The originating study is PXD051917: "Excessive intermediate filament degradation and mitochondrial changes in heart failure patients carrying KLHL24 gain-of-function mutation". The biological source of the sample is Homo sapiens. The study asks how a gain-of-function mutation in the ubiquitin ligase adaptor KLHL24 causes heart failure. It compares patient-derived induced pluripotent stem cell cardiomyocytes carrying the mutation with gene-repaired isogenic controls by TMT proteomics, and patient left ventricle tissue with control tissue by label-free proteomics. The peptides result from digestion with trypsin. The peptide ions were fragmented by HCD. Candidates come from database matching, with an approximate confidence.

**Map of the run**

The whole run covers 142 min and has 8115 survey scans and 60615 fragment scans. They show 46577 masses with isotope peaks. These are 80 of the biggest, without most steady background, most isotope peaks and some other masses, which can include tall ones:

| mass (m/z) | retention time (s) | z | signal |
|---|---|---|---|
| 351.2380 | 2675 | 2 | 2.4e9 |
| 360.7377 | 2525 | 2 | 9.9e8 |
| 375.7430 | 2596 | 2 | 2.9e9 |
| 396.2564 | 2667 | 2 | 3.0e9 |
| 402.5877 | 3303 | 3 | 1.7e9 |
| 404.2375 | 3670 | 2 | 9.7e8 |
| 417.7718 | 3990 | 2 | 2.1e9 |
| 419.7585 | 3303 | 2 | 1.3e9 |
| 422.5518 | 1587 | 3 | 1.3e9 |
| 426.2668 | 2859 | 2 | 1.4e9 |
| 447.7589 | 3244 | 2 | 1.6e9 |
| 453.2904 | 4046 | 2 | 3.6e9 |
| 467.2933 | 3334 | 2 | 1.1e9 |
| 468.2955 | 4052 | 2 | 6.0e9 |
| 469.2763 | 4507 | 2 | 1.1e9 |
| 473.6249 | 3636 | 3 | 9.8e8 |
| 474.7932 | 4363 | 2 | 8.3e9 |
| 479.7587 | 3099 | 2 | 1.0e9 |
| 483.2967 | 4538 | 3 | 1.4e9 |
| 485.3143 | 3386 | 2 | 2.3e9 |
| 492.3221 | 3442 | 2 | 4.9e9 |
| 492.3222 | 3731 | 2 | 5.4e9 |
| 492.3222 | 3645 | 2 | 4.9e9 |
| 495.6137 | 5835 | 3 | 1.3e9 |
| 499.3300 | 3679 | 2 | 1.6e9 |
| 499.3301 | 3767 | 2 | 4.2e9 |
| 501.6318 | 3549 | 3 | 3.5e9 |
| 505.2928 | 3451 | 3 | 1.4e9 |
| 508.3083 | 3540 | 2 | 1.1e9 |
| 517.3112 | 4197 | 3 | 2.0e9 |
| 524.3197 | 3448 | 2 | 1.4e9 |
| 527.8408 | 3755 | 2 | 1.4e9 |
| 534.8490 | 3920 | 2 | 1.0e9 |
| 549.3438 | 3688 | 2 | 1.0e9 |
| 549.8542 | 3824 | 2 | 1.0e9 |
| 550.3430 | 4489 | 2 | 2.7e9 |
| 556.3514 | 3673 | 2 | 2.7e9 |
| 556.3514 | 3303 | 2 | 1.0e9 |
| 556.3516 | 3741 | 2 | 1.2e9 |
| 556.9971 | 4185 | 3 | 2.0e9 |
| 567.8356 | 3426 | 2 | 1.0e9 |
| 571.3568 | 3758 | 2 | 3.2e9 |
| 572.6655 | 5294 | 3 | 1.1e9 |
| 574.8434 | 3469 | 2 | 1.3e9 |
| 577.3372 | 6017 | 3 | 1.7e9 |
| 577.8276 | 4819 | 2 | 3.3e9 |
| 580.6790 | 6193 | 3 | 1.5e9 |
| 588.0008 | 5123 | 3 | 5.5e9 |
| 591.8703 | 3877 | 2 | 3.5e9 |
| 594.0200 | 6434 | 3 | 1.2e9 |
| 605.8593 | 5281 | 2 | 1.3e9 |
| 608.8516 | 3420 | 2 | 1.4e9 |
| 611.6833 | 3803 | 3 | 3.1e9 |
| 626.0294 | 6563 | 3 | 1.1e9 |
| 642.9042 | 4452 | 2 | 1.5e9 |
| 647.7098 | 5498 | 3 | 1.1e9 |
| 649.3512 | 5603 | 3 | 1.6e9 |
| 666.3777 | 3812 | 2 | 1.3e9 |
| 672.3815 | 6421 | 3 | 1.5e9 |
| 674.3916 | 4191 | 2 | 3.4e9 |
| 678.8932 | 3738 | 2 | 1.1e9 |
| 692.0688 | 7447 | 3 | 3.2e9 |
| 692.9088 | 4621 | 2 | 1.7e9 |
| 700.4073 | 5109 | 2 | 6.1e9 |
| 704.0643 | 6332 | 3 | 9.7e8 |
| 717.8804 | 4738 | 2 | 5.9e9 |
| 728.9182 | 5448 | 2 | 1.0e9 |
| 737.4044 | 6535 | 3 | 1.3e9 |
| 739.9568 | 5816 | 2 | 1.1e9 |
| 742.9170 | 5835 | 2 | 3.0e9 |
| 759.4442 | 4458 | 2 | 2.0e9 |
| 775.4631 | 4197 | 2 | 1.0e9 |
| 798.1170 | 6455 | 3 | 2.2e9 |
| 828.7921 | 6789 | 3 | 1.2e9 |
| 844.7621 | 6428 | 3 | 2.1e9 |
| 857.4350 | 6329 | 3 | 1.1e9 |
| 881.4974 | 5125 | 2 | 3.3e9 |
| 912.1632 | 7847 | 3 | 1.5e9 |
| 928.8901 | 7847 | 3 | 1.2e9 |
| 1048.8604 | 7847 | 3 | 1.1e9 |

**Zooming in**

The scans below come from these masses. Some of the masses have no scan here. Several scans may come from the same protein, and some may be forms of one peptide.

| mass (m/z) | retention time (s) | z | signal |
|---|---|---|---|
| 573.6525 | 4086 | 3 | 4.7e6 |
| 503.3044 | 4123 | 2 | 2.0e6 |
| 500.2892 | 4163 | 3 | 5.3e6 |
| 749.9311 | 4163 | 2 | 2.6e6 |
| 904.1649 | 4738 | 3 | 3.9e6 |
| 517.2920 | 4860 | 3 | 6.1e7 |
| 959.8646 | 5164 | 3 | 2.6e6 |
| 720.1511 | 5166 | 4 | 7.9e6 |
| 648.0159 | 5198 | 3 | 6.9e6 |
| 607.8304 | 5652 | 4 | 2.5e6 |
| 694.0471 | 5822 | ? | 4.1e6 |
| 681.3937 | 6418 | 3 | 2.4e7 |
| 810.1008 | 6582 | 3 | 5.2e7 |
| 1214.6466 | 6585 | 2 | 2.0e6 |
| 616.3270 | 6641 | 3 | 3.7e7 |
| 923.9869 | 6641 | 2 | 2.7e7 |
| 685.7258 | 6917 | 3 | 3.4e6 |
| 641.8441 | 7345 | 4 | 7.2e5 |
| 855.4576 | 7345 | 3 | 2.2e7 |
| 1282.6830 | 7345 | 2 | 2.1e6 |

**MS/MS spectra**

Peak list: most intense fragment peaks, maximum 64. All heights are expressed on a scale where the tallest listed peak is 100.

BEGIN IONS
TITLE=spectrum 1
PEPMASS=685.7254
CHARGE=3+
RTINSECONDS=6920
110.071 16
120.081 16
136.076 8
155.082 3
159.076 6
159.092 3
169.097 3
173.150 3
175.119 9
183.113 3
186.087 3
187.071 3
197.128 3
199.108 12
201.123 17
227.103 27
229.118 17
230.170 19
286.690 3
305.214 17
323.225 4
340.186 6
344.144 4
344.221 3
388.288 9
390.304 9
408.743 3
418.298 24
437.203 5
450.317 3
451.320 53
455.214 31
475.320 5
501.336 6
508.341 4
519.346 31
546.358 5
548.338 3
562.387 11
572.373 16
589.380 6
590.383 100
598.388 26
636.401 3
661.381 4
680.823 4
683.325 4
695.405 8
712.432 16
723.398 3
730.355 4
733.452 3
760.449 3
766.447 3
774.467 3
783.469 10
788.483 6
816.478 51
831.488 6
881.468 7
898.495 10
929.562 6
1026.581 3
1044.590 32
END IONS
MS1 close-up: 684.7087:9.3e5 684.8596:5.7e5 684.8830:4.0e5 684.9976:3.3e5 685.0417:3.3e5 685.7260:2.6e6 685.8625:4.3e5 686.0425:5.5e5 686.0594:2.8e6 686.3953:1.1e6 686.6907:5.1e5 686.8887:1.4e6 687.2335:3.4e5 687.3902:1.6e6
Peptide candidates:
1. (tmtpro)-LTAPELDIDANFK(tmtpro) (confidence 99%)
Source protein: Titin (TTN, Q8WZ42)
Annotated peaks:
y1 +K(tmtpro) 451.320
y2 +F 598.388
y3 +N 712.432
y4 +A 783.469
y5 +D 898.495
b1 +(tmtpro)-L 418.298
b2 +T 519.346
b3 +A 590.383
b5 +PE 816.478
b6 +L 929.562
b7 +D 1044.590
y3-NH3 695.405
y4-NH3 766.447
y5-NH3 881.468
b2-H2O 501.336
b3-H2O 572.373
b7-H2O 1026.581
a1 390.304
a3 562.387
a5 788.483
int DA-CO 159.076
int AP 169.097
int AN 186.087
int DA 187.071
int PE-CO 199.108
int LD-CO 201.123
int PE 227.103
int LD 229.118
int PEL 340.186
int DID 344.144
int PELD 455.214
int PELDID 683.325
immonium F 120.081
intact tag 305.214

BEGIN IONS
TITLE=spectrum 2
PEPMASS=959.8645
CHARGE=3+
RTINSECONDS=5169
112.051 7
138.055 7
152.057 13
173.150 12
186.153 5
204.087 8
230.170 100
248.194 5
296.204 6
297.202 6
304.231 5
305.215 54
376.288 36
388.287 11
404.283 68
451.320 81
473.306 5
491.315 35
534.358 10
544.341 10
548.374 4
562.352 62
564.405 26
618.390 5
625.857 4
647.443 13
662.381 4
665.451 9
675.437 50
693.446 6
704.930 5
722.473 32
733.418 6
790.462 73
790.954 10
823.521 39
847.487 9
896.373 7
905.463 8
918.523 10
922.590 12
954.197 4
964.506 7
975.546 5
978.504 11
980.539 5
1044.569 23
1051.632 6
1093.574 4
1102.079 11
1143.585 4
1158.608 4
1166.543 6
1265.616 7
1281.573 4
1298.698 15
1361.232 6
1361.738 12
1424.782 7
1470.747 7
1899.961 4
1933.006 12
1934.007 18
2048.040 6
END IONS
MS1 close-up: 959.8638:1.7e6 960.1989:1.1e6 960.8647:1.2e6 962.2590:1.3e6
Peptide candidates:
1. (tmtpro)-VSAIN(deam)GAGK(tmtpro)GDSC(cam)EVTGTIK(tmtpro) (confidence 99%)
Source protein: Titin (TTN, Q8WZ42)
Annotated peaks:
y1 +K(tmtpro) 451.320
y2 +I 564.405
y3 +T 665.451
y4 +G 722.473
y5 +T 823.521
y6 +V 922.590
y7 +E 1051.632
y9 +SC(cam) 1298.698
y11 +GD 1470.747
y13^2 +GK(tmtpro) 980.539
y15^2 +GA 1044.569
y16^2 +N(deam) 1102.079
b1 +(tmtpro)-V 404.283
b2 +S 491.315
b3 +A 562.352
b4 +I 675.437
b5 +N(deam) 790.462
b6 +G 847.487
b7 +A 918.523
b8 +G 975.546
b14^2 978.504
y3-H2O 647.443
y16-NH3^2 1093.574
b2-H2O 473.306
b3-H2O 544.341
b13-NH3^2 905.463
a1 376.288
a3 534.358
prec-NH3^3 954.197
int GAGK(tmtpro) 618.390
int GK(tmtpro)GD 662.381
intact tag 305.215

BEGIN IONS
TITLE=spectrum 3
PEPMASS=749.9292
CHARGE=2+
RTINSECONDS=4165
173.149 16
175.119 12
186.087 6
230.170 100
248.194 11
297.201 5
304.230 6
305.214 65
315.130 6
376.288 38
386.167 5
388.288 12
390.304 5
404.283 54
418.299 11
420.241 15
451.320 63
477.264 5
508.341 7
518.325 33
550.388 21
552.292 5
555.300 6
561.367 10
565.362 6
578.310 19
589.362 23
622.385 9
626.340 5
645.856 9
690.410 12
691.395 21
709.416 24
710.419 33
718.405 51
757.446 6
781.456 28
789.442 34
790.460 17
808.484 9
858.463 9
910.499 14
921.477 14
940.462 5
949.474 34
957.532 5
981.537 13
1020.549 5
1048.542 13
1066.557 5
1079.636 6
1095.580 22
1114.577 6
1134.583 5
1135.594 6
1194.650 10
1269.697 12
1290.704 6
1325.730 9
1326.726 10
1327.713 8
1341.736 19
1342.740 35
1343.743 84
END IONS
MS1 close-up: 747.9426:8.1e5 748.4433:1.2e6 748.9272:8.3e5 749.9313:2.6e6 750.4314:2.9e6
Peptide candidates:
1. (tmtpro)-VNAEAC(cam)VK(tmtpro) (confidence 99%)
Source protein: Titin (TTN, Q8WZ42)
Annotated peaks:
y1 +K(tmtpro) 451.320
y2 +V 550.388
y3 +C(cam) 710.419
y4 +A 781.456
y5 +E 910.499
y6 +A 981.537
y7 +N 1095.580
b1 +(tmtpro)-V 404.283
b2 +N 518.325
b3 +A 589.362
b4 +E 718.405
b5 +A 789.442
b6 +C(cam) 949.474
b7 +V 1048.542
a1 376.288
a3 561.367
a4 690.410
a6 921.477
a7 1020.549
int NA 186.087
int NAE 315.130
int NAEA 386.167
intact tag 305.214

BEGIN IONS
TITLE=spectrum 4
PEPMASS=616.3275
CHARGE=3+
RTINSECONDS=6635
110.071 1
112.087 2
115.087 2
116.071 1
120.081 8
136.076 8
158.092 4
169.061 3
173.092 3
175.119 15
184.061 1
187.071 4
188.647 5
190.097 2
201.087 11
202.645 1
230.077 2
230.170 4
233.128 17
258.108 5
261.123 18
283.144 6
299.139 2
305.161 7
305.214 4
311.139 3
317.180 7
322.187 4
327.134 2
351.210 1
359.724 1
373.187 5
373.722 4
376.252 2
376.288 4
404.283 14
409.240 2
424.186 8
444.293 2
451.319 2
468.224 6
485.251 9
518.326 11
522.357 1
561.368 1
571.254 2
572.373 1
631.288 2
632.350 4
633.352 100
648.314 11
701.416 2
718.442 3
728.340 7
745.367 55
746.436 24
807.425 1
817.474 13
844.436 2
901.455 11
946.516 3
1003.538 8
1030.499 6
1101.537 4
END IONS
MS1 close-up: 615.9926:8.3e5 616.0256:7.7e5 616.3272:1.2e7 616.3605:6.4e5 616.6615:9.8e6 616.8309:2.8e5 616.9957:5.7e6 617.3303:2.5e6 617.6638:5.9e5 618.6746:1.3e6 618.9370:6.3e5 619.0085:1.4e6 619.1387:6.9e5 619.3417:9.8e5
Peptide candidates:
1. (tmtpro)-VNDLAEGVPYYFR (confidence 99%)
Source protein: Titin (TTN, Q8WZ42)
Annotated peaks:
y1 +R 175.119
y2 +F 322.187
y3 +Y 485.251
y4 +Y 648.314
y5 +P 745.367
y5^2 373.187
y6 +V 844.436
y7 +G 901.455
y8 +E 1030.499
y9 +A 1101.537
b1 +(tmtpro)-V 404.283
b2 +N 518.326
b3 +D 633.352
b4 +L 746.436
b5 +A 817.474
b6 +E 946.516
b7 +G 1003.538
y1-NH3 158.092
y2-NH3 305.161
y3-NH3 468.224
y4-NH3 631.288
y5-NH3 728.340
a1 376.288
a4 718.442
int EG-H2O 169.061
int AE-CO 173.092
int EG 187.071
int AE 201.087
int ND 230.077
int PY-CO 233.128
int AEG 258.108
int PY 261.123
int YF-CO 283.144
int YY-CO 299.139
int YF 311.139
int YY 327.134
int PYY 424.186
int PYYF 571.254
immonium R-NH3 112.087
immonium F 120.081
immonium Y 136.076
intact tag 305.214

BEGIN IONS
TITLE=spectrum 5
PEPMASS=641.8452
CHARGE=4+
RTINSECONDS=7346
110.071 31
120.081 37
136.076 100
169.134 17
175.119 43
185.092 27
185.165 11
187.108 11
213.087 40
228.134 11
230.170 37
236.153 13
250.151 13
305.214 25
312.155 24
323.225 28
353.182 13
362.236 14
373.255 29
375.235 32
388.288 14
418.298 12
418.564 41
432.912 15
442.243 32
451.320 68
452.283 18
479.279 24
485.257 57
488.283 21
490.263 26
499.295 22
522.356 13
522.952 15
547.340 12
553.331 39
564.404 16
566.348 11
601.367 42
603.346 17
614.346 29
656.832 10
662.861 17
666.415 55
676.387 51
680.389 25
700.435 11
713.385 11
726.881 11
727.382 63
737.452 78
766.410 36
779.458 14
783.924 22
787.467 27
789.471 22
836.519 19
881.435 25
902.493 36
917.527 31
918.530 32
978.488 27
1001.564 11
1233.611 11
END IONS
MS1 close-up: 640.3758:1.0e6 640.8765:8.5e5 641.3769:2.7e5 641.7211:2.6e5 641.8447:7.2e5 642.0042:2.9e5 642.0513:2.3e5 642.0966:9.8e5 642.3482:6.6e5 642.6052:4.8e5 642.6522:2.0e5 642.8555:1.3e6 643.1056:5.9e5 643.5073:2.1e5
Peptide candidates:
1. (tmtpro)-FTLAVSPVDPPGTPDYIDVTR (confidence 99%)
Source protein: Titin (TTN, Q8WZ42)
Annotated peaks:
y1 +R 175.119
y3 +VT 375.235
y4 +D 490.263
y5 +I 603.346
y6 +Y 766.410
y7 +D 881.435
y8 +P 978.488
y11 +PGT 1233.611
b1 +(tmtpro)-F 452.283
b2 +T 553.331
b3 +L 666.415
b4 +A 737.452
b5 +V 836.519
y12-H2O^2 656.832
int PVD 312.155
int PPGT 353.182
immonium F 120.081
immonium Y 136.076
intact tag 305.214

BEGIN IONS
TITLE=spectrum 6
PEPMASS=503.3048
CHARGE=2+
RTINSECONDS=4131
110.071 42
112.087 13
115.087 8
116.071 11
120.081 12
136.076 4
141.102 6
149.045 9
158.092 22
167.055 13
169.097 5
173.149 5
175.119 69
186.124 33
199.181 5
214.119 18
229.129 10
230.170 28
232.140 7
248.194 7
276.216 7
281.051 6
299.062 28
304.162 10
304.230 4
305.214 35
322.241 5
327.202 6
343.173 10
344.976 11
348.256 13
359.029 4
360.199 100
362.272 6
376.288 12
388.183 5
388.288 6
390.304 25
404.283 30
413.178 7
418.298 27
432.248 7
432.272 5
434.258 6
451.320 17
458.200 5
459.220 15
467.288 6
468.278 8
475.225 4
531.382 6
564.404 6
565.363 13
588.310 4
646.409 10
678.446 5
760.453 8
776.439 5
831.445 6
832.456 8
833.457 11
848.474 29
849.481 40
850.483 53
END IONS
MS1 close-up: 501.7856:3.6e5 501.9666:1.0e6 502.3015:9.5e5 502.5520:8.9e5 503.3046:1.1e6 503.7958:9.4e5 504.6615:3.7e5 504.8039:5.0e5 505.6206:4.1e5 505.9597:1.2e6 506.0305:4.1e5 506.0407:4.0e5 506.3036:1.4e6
Peptide candidates:
1. (tmtpro)-LLDGGAR (confidence 98%)
Source protein: Titin (TTN, Q8WZ42) (or a close relative)
Annotated peaks:
y1 +R 175.119
y4 +GGA 360.199
y5 +D 475.225
y6 +L 588.310
b1 +(tmtpro)-L 418.298
b2 +L 531.382
b3 +D 646.409
b5 +GG 760.453
y1-NH3 158.092
y2-NH3 229.129
y4-NH3 343.173
y5-NH3 458.200
a1 390.304
immonium R-NH3 112.087
intact tag 305.214

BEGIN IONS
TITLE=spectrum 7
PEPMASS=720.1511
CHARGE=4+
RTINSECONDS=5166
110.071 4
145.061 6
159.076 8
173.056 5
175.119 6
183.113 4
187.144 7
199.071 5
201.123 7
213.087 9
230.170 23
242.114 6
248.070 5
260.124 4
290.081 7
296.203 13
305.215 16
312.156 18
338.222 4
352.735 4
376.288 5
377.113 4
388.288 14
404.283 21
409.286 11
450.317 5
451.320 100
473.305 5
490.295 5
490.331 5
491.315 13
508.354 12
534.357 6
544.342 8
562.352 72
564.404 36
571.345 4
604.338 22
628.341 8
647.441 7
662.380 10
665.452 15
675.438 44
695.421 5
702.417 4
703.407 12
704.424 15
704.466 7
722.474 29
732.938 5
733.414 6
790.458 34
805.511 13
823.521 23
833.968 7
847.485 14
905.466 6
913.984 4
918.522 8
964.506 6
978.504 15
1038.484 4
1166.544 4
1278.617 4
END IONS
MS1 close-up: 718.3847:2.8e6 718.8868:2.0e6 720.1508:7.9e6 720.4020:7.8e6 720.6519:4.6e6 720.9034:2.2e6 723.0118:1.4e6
The same neutral mass as scan 2, in a different charge state and at about the same time. Shared peaks include that scan's b6, b7, b14^2, y1, y2, y3, y4 and y5.
Peptide candidates:
1. (tmtpro)-VSAIN(deam)GAGK(tmtpro)GDSC(cam)EVTGTIK(tmtpro) (confidence 98%)
Source protein: Titin (TTN, Q8WZ42)
Annotated peaks:
y1 +K(tmtpro) 451.320
y2 +I 564.404
y3 +T 665.452
y4 +G 722.474
y5 +T 823.521
b1 +(tmtpro)-V 404.283
b2 +S 491.315
b3 +A 562.352
b4 +I 675.438
b5 +N(deam) 790.458
b6 +G 847.485
b7 +A 918.522
b9^2 +GK(tmtpro) 704.424
b10^2 +G 732.938
b12^2 +DS 833.968
b13^2 +C(cam) 913.984
b14^2 +E 978.504
y3-H2O 647.441
y4-H2O 704.466
y4-H2O^2 352.735
y5-H2O 805.511
b2-H2O 473.305
b3-H2O 544.342
b9-H2O^2 695.421
b13-NH3^2 905.466
a1 376.288
a3 534.357
int N(deam)G-CO 145.061
int SA 159.076
int N(deam)G 173.056
int VT-H2O 183.113
int VT 201.123
int TGT-H2O 242.114
int SC(cam) 248.070
int TGT 260.124
int C(cam)E 290.081
int SC(cam)E 377.113
int GK(tmtpro) 490.331
int GK(tmtpro)GD 662.380
intact tag 305.215

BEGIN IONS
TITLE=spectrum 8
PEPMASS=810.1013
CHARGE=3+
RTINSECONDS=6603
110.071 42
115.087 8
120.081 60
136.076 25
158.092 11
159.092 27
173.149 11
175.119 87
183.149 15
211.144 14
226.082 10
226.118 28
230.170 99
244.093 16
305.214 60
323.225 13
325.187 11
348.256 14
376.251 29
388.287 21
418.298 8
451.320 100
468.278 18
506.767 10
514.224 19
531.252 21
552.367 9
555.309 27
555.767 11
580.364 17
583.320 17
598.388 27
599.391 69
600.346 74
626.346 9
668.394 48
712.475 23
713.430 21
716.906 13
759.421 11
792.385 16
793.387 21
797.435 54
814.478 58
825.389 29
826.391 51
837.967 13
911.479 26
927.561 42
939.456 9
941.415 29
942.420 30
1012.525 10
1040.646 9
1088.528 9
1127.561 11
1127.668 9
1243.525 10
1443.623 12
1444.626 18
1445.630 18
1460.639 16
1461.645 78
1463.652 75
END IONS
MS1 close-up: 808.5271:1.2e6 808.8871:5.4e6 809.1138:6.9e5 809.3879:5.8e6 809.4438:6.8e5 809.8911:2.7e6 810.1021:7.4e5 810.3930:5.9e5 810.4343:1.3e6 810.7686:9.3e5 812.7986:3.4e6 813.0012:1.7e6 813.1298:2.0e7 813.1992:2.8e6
Peptide candidates:
1. (tmtpro)-YSIENTDSSSLLTIPQVTR (confidence 99%)
Source protein: Titin (TTN, Q8WZ42)
Annotated peaks:
y1 +R 175.119
y5 600.346
y6 +I 713.430
y7 +T 814.478
y8 +L 927.561
y9 +L 1040.646
y10 +S 1127.668
b1 +(tmtpro)-Y 468.278
b2 +S 555.309
b3 +I 668.394
b4 +E 797.435
b5 +N 911.479
b6 +T 1012.525
b7 +D 1127.561
y1-NH3 158.092
y5-NH3 583.320
int PQV 325.187
immonium Y 136.076
intact tag 305.214
Another precursor seems to contribute: (tmtpro)-AWDDFFPGSDR [z=2] - y5 531.252, b4 792.385, y7 825.389, b5 939.456

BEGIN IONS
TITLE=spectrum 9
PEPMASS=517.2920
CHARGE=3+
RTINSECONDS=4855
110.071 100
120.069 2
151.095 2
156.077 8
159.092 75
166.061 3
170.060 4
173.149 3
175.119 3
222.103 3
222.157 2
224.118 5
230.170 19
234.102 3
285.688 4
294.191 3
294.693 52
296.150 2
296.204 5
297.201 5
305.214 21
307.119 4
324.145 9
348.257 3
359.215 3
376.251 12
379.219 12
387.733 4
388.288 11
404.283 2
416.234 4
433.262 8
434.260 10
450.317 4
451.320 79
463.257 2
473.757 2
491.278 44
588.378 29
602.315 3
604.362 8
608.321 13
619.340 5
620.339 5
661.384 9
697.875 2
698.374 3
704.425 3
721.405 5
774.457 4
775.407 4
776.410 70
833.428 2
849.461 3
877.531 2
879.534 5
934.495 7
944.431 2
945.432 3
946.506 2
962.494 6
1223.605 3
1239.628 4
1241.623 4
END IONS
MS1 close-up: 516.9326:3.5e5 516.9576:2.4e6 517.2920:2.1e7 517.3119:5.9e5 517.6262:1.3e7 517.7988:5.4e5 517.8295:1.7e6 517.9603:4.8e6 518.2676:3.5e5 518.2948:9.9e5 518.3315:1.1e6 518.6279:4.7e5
Peptide candidates:
1. (tmtpro)-ADLGDWHK(tmtpro) (confidence 99%)
Source protein: Titin (TTN, Q8WZ42)
Annotated peaks:
y1 +K(tmtpro) 451.320
y2 +H 588.378
y2^2 294.693
y3 +W 774.457
y3^2 387.733
y5 +GD 946.506
y5^2 473.757
b1 +(tmtpro)-A 376.251
b2 +D 491.278
b3 +L 604.362
b4 +G 661.384
b5 +D 776.410
b6 +W 962.494
y3-NH3^2 379.219
a1 348.257
a6 934.495
int WH-CO 296.150
int WH 324.145
immonium H 110.071
immonium W 159.092
intact tag 305.214

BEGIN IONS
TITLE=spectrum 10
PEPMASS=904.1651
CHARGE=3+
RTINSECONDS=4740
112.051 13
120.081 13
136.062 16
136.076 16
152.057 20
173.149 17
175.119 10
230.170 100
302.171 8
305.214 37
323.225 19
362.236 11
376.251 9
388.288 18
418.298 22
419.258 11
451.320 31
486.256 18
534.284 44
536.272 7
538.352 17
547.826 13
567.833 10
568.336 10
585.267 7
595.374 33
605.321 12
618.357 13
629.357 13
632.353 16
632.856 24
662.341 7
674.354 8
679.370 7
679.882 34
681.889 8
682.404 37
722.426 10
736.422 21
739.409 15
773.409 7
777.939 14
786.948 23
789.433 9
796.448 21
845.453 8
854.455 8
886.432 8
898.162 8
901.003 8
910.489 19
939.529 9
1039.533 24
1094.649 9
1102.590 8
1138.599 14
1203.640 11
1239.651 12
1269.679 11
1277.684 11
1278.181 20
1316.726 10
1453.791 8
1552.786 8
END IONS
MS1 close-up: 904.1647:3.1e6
Peptide candidates:
1. (tmtpro)-NDAGK(tmtpro)YTLTVENNSGSK(tmtpro) (confidence 99%)
Source protein: Titin (TTN, Q8WZ42)
Annotated peaks:
y1 +K(tmtpro) 451.320
y2 +S 538.352
y3 +G 595.374
y4 +S 682.404
y5 +N 796.448
y6 +N 910.489
y7 +E 1039.533
y8 +V 1138.599
y9 +T 1239.651
y11 +TL 1453.791
b1 +(tmtpro)-N 419.258
b2 +D 534.284
b3 +A 605.321
b4 +G 662.341
b5 +K(tmtpro) 1094.649
b5^2 547.826
b6^2 +Y 629.357
b7^2 +T 679.882
b8^2 +L 736.422
b9^2 +T 786.948
b11^2 +VE 901.003
b9-H2O^2 777.939
prec-H2O^3 898.162
immonium Y 136.076
intact tag 305.214

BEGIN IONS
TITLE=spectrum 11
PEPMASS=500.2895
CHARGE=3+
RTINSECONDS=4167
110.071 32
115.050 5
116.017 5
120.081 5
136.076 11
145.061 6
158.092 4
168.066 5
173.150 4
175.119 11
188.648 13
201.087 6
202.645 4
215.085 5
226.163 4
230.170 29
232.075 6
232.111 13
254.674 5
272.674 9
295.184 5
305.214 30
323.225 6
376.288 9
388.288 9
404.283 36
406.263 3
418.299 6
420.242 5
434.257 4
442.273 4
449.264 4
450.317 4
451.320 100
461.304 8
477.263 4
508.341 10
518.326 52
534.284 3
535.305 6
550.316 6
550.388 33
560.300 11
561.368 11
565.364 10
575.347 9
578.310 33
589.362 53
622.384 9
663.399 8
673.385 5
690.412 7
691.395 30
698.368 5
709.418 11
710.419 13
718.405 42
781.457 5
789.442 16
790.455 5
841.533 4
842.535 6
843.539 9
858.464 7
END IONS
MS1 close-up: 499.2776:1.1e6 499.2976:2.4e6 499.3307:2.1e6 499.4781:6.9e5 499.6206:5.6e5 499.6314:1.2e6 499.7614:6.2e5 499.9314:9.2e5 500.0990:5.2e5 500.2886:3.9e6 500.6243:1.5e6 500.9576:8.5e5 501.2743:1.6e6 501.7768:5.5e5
The same neutral mass as scan 3, in a different charge state and at about the same time. Shared peaks include scan 3's b2, b3, b4, b5, y1, y2, y3 and y4.
Peptide candidates:
1. (tmtpro)-VNAEAC(cam)VK(tmtpro) (confidence 99%)
Source protein: Titin (TTN, Q8WZ42)
Annotated peaks:
y1 +K(tmtpro) 451.320
y1^2 226.163
y2 +V 550.388
y3 +C(cam) 710.419
y4 +A 781.457
b1 +(tmtpro)-V 404.283
b2 +N 518.326
b3 +A 589.362
b4 +E 718.405
b5 +A 789.442
a1 376.288
a3 561.368
a4 690.412
int AE 201.087
int AC(cam) 232.075
intact tag 305.214

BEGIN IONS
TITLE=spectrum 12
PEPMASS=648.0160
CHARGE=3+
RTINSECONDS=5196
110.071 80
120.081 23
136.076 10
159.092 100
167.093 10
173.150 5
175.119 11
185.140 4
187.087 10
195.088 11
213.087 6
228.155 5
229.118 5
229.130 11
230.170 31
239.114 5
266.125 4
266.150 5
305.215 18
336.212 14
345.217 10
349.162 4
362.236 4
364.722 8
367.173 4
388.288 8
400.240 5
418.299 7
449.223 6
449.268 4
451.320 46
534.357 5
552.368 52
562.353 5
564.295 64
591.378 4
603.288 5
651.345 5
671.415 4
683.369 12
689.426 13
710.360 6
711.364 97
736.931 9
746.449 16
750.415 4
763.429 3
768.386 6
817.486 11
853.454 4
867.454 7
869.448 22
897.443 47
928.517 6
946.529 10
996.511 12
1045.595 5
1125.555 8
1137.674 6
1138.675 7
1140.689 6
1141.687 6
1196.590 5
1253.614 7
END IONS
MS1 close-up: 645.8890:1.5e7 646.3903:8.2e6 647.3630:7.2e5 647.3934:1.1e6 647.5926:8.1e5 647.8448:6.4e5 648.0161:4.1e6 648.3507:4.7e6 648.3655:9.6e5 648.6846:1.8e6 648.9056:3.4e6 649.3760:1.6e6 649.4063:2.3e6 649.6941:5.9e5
Peptide candidates:
1. (tmtpro)-GSDFWVEAGHTK(tmtpro) (confidence 99%)
Source protein: Titin (TTN, Q8WZ42)
Annotated peaks:
y1 +K(tmtpro) 451.320
y2 +T 552.368
y3 +H 689.426
y3^2 345.217
y4 +G 746.449
y5 +A 817.486
y6 +E 946.529
y7 +V 1045.595
b1 +(tmtpro)-G 362.236
b2 +S 449.268
b3 +D 564.295
b4 +F 711.364
b5 +W 897.443
b6 +V 996.511
b7 +E 1125.555
b8 +A 1196.590
b9 +G 1253.614
y2-H2O 534.357
y3-H2O 671.415
y3-H2O^2 336.212
y4-H2O^2 364.722
y5-H2O^2 400.240
y6-H2O 928.517
a4 683.369
a5 869.448
int GH-CO 167.093
int GH 195.088
int VE 229.118
int HT 239.114
int AGH 266.125
int AGHT 367.173
immonium H 110.071
immonium F 120.081
immonium W 159.092
intact tag 305.215

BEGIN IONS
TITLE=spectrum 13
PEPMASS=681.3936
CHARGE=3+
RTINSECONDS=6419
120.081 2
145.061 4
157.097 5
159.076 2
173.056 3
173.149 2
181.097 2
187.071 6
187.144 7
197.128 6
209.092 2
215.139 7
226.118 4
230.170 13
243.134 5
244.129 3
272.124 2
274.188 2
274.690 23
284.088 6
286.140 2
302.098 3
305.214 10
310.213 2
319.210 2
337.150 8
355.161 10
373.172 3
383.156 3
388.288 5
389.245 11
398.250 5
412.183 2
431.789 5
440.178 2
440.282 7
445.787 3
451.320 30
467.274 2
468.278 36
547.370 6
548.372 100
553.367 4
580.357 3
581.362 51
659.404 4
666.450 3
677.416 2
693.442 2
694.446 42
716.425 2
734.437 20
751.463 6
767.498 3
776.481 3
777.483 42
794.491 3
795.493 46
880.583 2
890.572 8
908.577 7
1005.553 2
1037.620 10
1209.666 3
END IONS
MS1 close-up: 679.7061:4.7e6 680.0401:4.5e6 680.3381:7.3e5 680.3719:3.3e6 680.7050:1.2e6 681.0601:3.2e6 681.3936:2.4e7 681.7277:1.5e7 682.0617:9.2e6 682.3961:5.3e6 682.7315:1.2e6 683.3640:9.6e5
Peptide candidates:
1. (tmtpro)-YILTIEN(deam)GVGEPK(tmtpro) (confidence 98%)
Source protein: Titin (TTN, Q8WZ42)
Annotated peaks:
y1 +K(tmtpro) 451.320
y2 +P 548.372
y2^2 274.690
y3 +E 677.416
y4 +G 734.437
y7 +N(deam)GV 1005.553
b1 +(tmtpro)-Y 468.278
b2 +I 581.362
b3 +L 694.446
b4 +T 795.493
b5 +I 908.577
b6 +E 1037.620
b8 +N(deam)G 1209.666
y3-H2O 659.404
y4-H2O 716.425
b4-H2O 777.483
b5-H2O 890.572
a1 440.282
a2 553.367
a3 666.450
a4 767.498
a5 880.583
int N(deam)G-CO 145.061
int GV 157.097
int GE-CO 159.076
int N(deam)G 173.056
int GE 187.071
int LT-CO 187.144
int LT-H2O 197.128
int LT 215.139
int IE 243.134
int N(deam)GV 272.124
int EN(deam)G-H2O 284.088
int VGE 286.140
int EN(deam)G 302.098
intact tag 305.214

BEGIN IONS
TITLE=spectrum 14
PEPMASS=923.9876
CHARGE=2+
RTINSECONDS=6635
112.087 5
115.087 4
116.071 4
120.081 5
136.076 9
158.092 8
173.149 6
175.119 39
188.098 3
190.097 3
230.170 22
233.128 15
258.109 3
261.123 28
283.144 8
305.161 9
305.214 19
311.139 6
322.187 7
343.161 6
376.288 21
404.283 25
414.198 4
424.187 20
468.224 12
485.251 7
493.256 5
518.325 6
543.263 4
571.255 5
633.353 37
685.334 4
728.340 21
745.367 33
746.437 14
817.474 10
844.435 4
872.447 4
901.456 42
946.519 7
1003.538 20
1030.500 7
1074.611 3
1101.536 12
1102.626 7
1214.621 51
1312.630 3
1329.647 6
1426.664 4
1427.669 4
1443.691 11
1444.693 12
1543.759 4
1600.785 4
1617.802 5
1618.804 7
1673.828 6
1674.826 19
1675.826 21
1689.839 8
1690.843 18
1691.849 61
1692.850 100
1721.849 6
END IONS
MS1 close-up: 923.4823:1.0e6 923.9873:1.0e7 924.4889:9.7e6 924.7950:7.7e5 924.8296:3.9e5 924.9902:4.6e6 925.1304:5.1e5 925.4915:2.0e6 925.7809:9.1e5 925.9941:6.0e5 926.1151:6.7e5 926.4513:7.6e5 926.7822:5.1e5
Same neutral mass as scan 4, at another charge and at about the same time. Recurring here: scan 4's y1, y2, y3, y5, y6, y7, y8 and y9.
Peptide candidates:
1. (tmtpro)-VNDLAEGVPYYFR (confidence 99%)
Source protein: Titin (TTN, Q8WZ42)
Annotated peaks:
y1 +R 175.119
y2 +F 322.187
y3 +Y 485.251
y5 +PY 745.367
y6 +V 844.435
y7 +G 901.456
y8 +E 1030.500
y9 +A 1101.536
y10 +L 1214.621
y11 +D 1329.647
y12 +N 1443.691
b1 +(tmtpro)-V 404.283
b2 +N 518.325
b3 +D 633.353
b4 +L 746.437
b5 +A 817.474
b6 +E 946.519
b7 +G 1003.538
y1-NH3 158.092
y2-NH3 305.161
y3-NH3 468.224
y5-NH3 728.340
y11-NH3 1312.630
y12-NH3 1426.664
a1 376.288
int PY-CO 233.128
int AEG 258.109
int PY 261.123
int YF-CO 283.144
int YF 311.139
int NDL 343.161
int NDLA 414.198
int PYY 424.187
int PYYF 571.255
immonium R-NH3 112.087
immonium F 120.081
immonium Y 136.076
intact tag 305.214
y12-NH3 M+1 1427.669
y12 M+1 1444.693

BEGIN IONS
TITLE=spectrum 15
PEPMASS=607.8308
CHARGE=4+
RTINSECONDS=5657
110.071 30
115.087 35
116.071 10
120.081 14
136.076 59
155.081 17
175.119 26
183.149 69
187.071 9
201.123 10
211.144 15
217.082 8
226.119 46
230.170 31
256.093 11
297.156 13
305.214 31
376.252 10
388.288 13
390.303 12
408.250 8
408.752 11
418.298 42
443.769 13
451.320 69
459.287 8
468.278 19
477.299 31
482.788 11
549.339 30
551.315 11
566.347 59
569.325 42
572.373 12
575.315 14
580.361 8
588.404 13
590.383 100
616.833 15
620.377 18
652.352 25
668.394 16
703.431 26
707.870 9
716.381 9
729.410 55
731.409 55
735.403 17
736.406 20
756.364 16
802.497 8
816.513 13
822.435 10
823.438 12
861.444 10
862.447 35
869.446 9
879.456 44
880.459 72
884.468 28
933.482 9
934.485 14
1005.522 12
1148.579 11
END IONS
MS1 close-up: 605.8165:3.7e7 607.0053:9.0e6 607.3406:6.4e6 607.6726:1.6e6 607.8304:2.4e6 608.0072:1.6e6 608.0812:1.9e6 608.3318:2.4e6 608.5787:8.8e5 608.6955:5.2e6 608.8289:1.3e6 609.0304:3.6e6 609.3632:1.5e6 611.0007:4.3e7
Peptide candidates:
1. (tmtpro)-YTVTDLQAGEEYK(tmtpro)FR (confidence 99%)
Source protein: Titin (TTN, Q8WZ42)
Annotated peaks:
y1 +R 175.119
y7^2 616.833
y8^2 +A 652.352
y9^2 +Q 716.381
b1 +(tmtpro)-Y 468.278
b2 +T 569.325
b3 +V 668.394
b5 +TD 884.468
y9-NH3^2 707.870
b2-H2O 551.315
immonium F 120.081
immonium Y 136.076
intact tag 305.214

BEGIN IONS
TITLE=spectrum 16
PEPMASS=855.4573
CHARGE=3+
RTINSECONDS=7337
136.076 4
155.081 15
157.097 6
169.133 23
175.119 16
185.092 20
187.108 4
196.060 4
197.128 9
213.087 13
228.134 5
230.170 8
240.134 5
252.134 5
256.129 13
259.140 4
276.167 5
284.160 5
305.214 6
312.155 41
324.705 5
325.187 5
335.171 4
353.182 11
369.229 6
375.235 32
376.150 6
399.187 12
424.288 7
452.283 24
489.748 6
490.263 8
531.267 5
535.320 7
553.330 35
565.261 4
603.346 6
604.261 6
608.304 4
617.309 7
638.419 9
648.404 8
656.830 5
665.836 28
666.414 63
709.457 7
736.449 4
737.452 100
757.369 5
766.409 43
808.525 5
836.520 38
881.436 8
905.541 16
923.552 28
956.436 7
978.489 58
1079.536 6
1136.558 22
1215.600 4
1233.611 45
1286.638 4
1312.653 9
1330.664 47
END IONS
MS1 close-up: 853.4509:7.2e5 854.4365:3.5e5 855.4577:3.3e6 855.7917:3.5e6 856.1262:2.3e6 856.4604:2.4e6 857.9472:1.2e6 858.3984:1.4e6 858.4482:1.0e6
The same neutral mass as scan 5, at another charge and at about the same time. The peaks in common include that scan's y1, y3, y4, y5, y6, y7, y8 and y11.
Peptide candidates:
1. (tmtpro)-FTLAVSPVDPPGTPDYIDVTR (confidence 99%)
Source protein: Titin (TTN, Q8WZ42)
Annotated peaks:
y1 +R 175.119
y2 +T 276.167
y3 +V 375.235
y4 +D 490.263
y5 +I 603.346
y6 +Y 766.409
y7 +D 881.436
y8 +P 978.489
y8^2 489.748
y9 +T 1079.536
y10 +G 1136.558
y11 +P 1233.611
y11^2 617.309
y12 +P 1330.664
y12^2 665.836
b1 +(tmtpro)-F 452.283
b2 +T 553.330
b3 +L 666.414
b4 +A 737.452
b5 +V 836.520
b6 +S 923.552
y2-NH3 259.140
y9-H2O^2 531.267
y11-H2O 1215.600
y11-H2O^2 608.304
y12-H2O 1312.653
y12-H2O^2 656.830
b2-H2O 535.320
b3-H2O 648.404
b6-H2O 905.541
a1 424.288
a3 638.419
a4 709.457
a5 808.525
int PG 155.081
int SP-CO 157.097
int PV-CO 169.133
int SP 185.092
int VS 187.108
int PV 197.128
int DP 213.087
int PPG 252.134
int PGT 256.129
int VSP 284.160
int PVD 312.155
int PPGT 353.182
int PDY 376.150
int SPVD 399.187
int PPGTPD 565.261
int PDYID 604.261
immonium Y 136.076
intact tag 305.214

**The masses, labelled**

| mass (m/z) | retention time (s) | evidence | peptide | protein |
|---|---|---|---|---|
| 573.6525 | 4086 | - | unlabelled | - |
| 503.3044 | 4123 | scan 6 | (tmtpro)-LLDGGAR | TTN (or a close relative) |
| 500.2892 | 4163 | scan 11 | (tmtpro)-VNAEAC(cam)VK(tmtpro) | TTN |
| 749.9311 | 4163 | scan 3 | (tmtpro)-VNAEAC(cam)VK(tmtpro) | TTN |
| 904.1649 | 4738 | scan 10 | (tmtpro)-NDAGK(tmtpro)YTLTVENNSGSK(tmtpro) | TTN |
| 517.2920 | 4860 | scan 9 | (tmtpro)-ADLGDWHK(tmtpro) | TTN |
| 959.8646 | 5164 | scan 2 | (tmtpro)-VSAIN(deam)GAGK(tmtpro)GDSC(cam)EVTGTIK(tmtpro) | TTN |
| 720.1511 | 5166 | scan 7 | (tmtpro)-VSAIN(deam)GAGK(tmtpro)GDSC(cam)EVTGTIK(tmtpro) | TTN |
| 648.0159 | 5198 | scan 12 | (tmtpro)-GSDFWVEAGHTK(tmtpro) | TTN |
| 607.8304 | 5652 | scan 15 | (tmtpro)-YTVTDLQAGEEYK(tmtpro)FR | TTN |
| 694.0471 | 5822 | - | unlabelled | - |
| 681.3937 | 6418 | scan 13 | (tmtpro)-YILTIEN(deam)GVGEPK(tmtpro) | TTN |
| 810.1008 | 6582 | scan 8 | (tmtpro)-YSIENTDSSSLLTIPQVTR | TTN |
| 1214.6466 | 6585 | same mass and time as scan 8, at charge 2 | (tmtpro)-YSIENTDSSSLLTIPQVTR | TTN |
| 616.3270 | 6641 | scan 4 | (tmtpro)-VNDLAEGVPYYFR | TTN |
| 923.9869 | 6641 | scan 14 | (tmtpro)-VNDLAEGVPYYFR | TTN |
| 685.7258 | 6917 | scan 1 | (tmtpro)-LTAPELDIDANFK(tmtpro) | TTN |
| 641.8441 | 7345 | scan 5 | (tmtpro)-FTLAVSPVDPPGTPDYIDVTR | TTN |
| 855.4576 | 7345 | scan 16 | (tmtpro)-FTLAVSPVDPPGTPDYIDVTR | TTN |
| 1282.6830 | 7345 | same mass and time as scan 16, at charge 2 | (tmtpro)-FTLAVSPVDPPGTPDYIDVTR | TTN |

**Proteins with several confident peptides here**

- Scans 1, 2, 3, 4, 5, 6, 7, 8, 9, 10, 11, 12, 13, 14, 15 and 16: 12 peptides of Titin (TTN, Q8WZ42). These scans cover residues 28245-28263, 28269-28281, 28775-28795, 29222-29237, 29240-29274, 29279-29291, 29348-29364, 29400-29406, 29436-29448 and 29515-29526 of its 34350 residues. 1 of the peptides could also come from a close relative.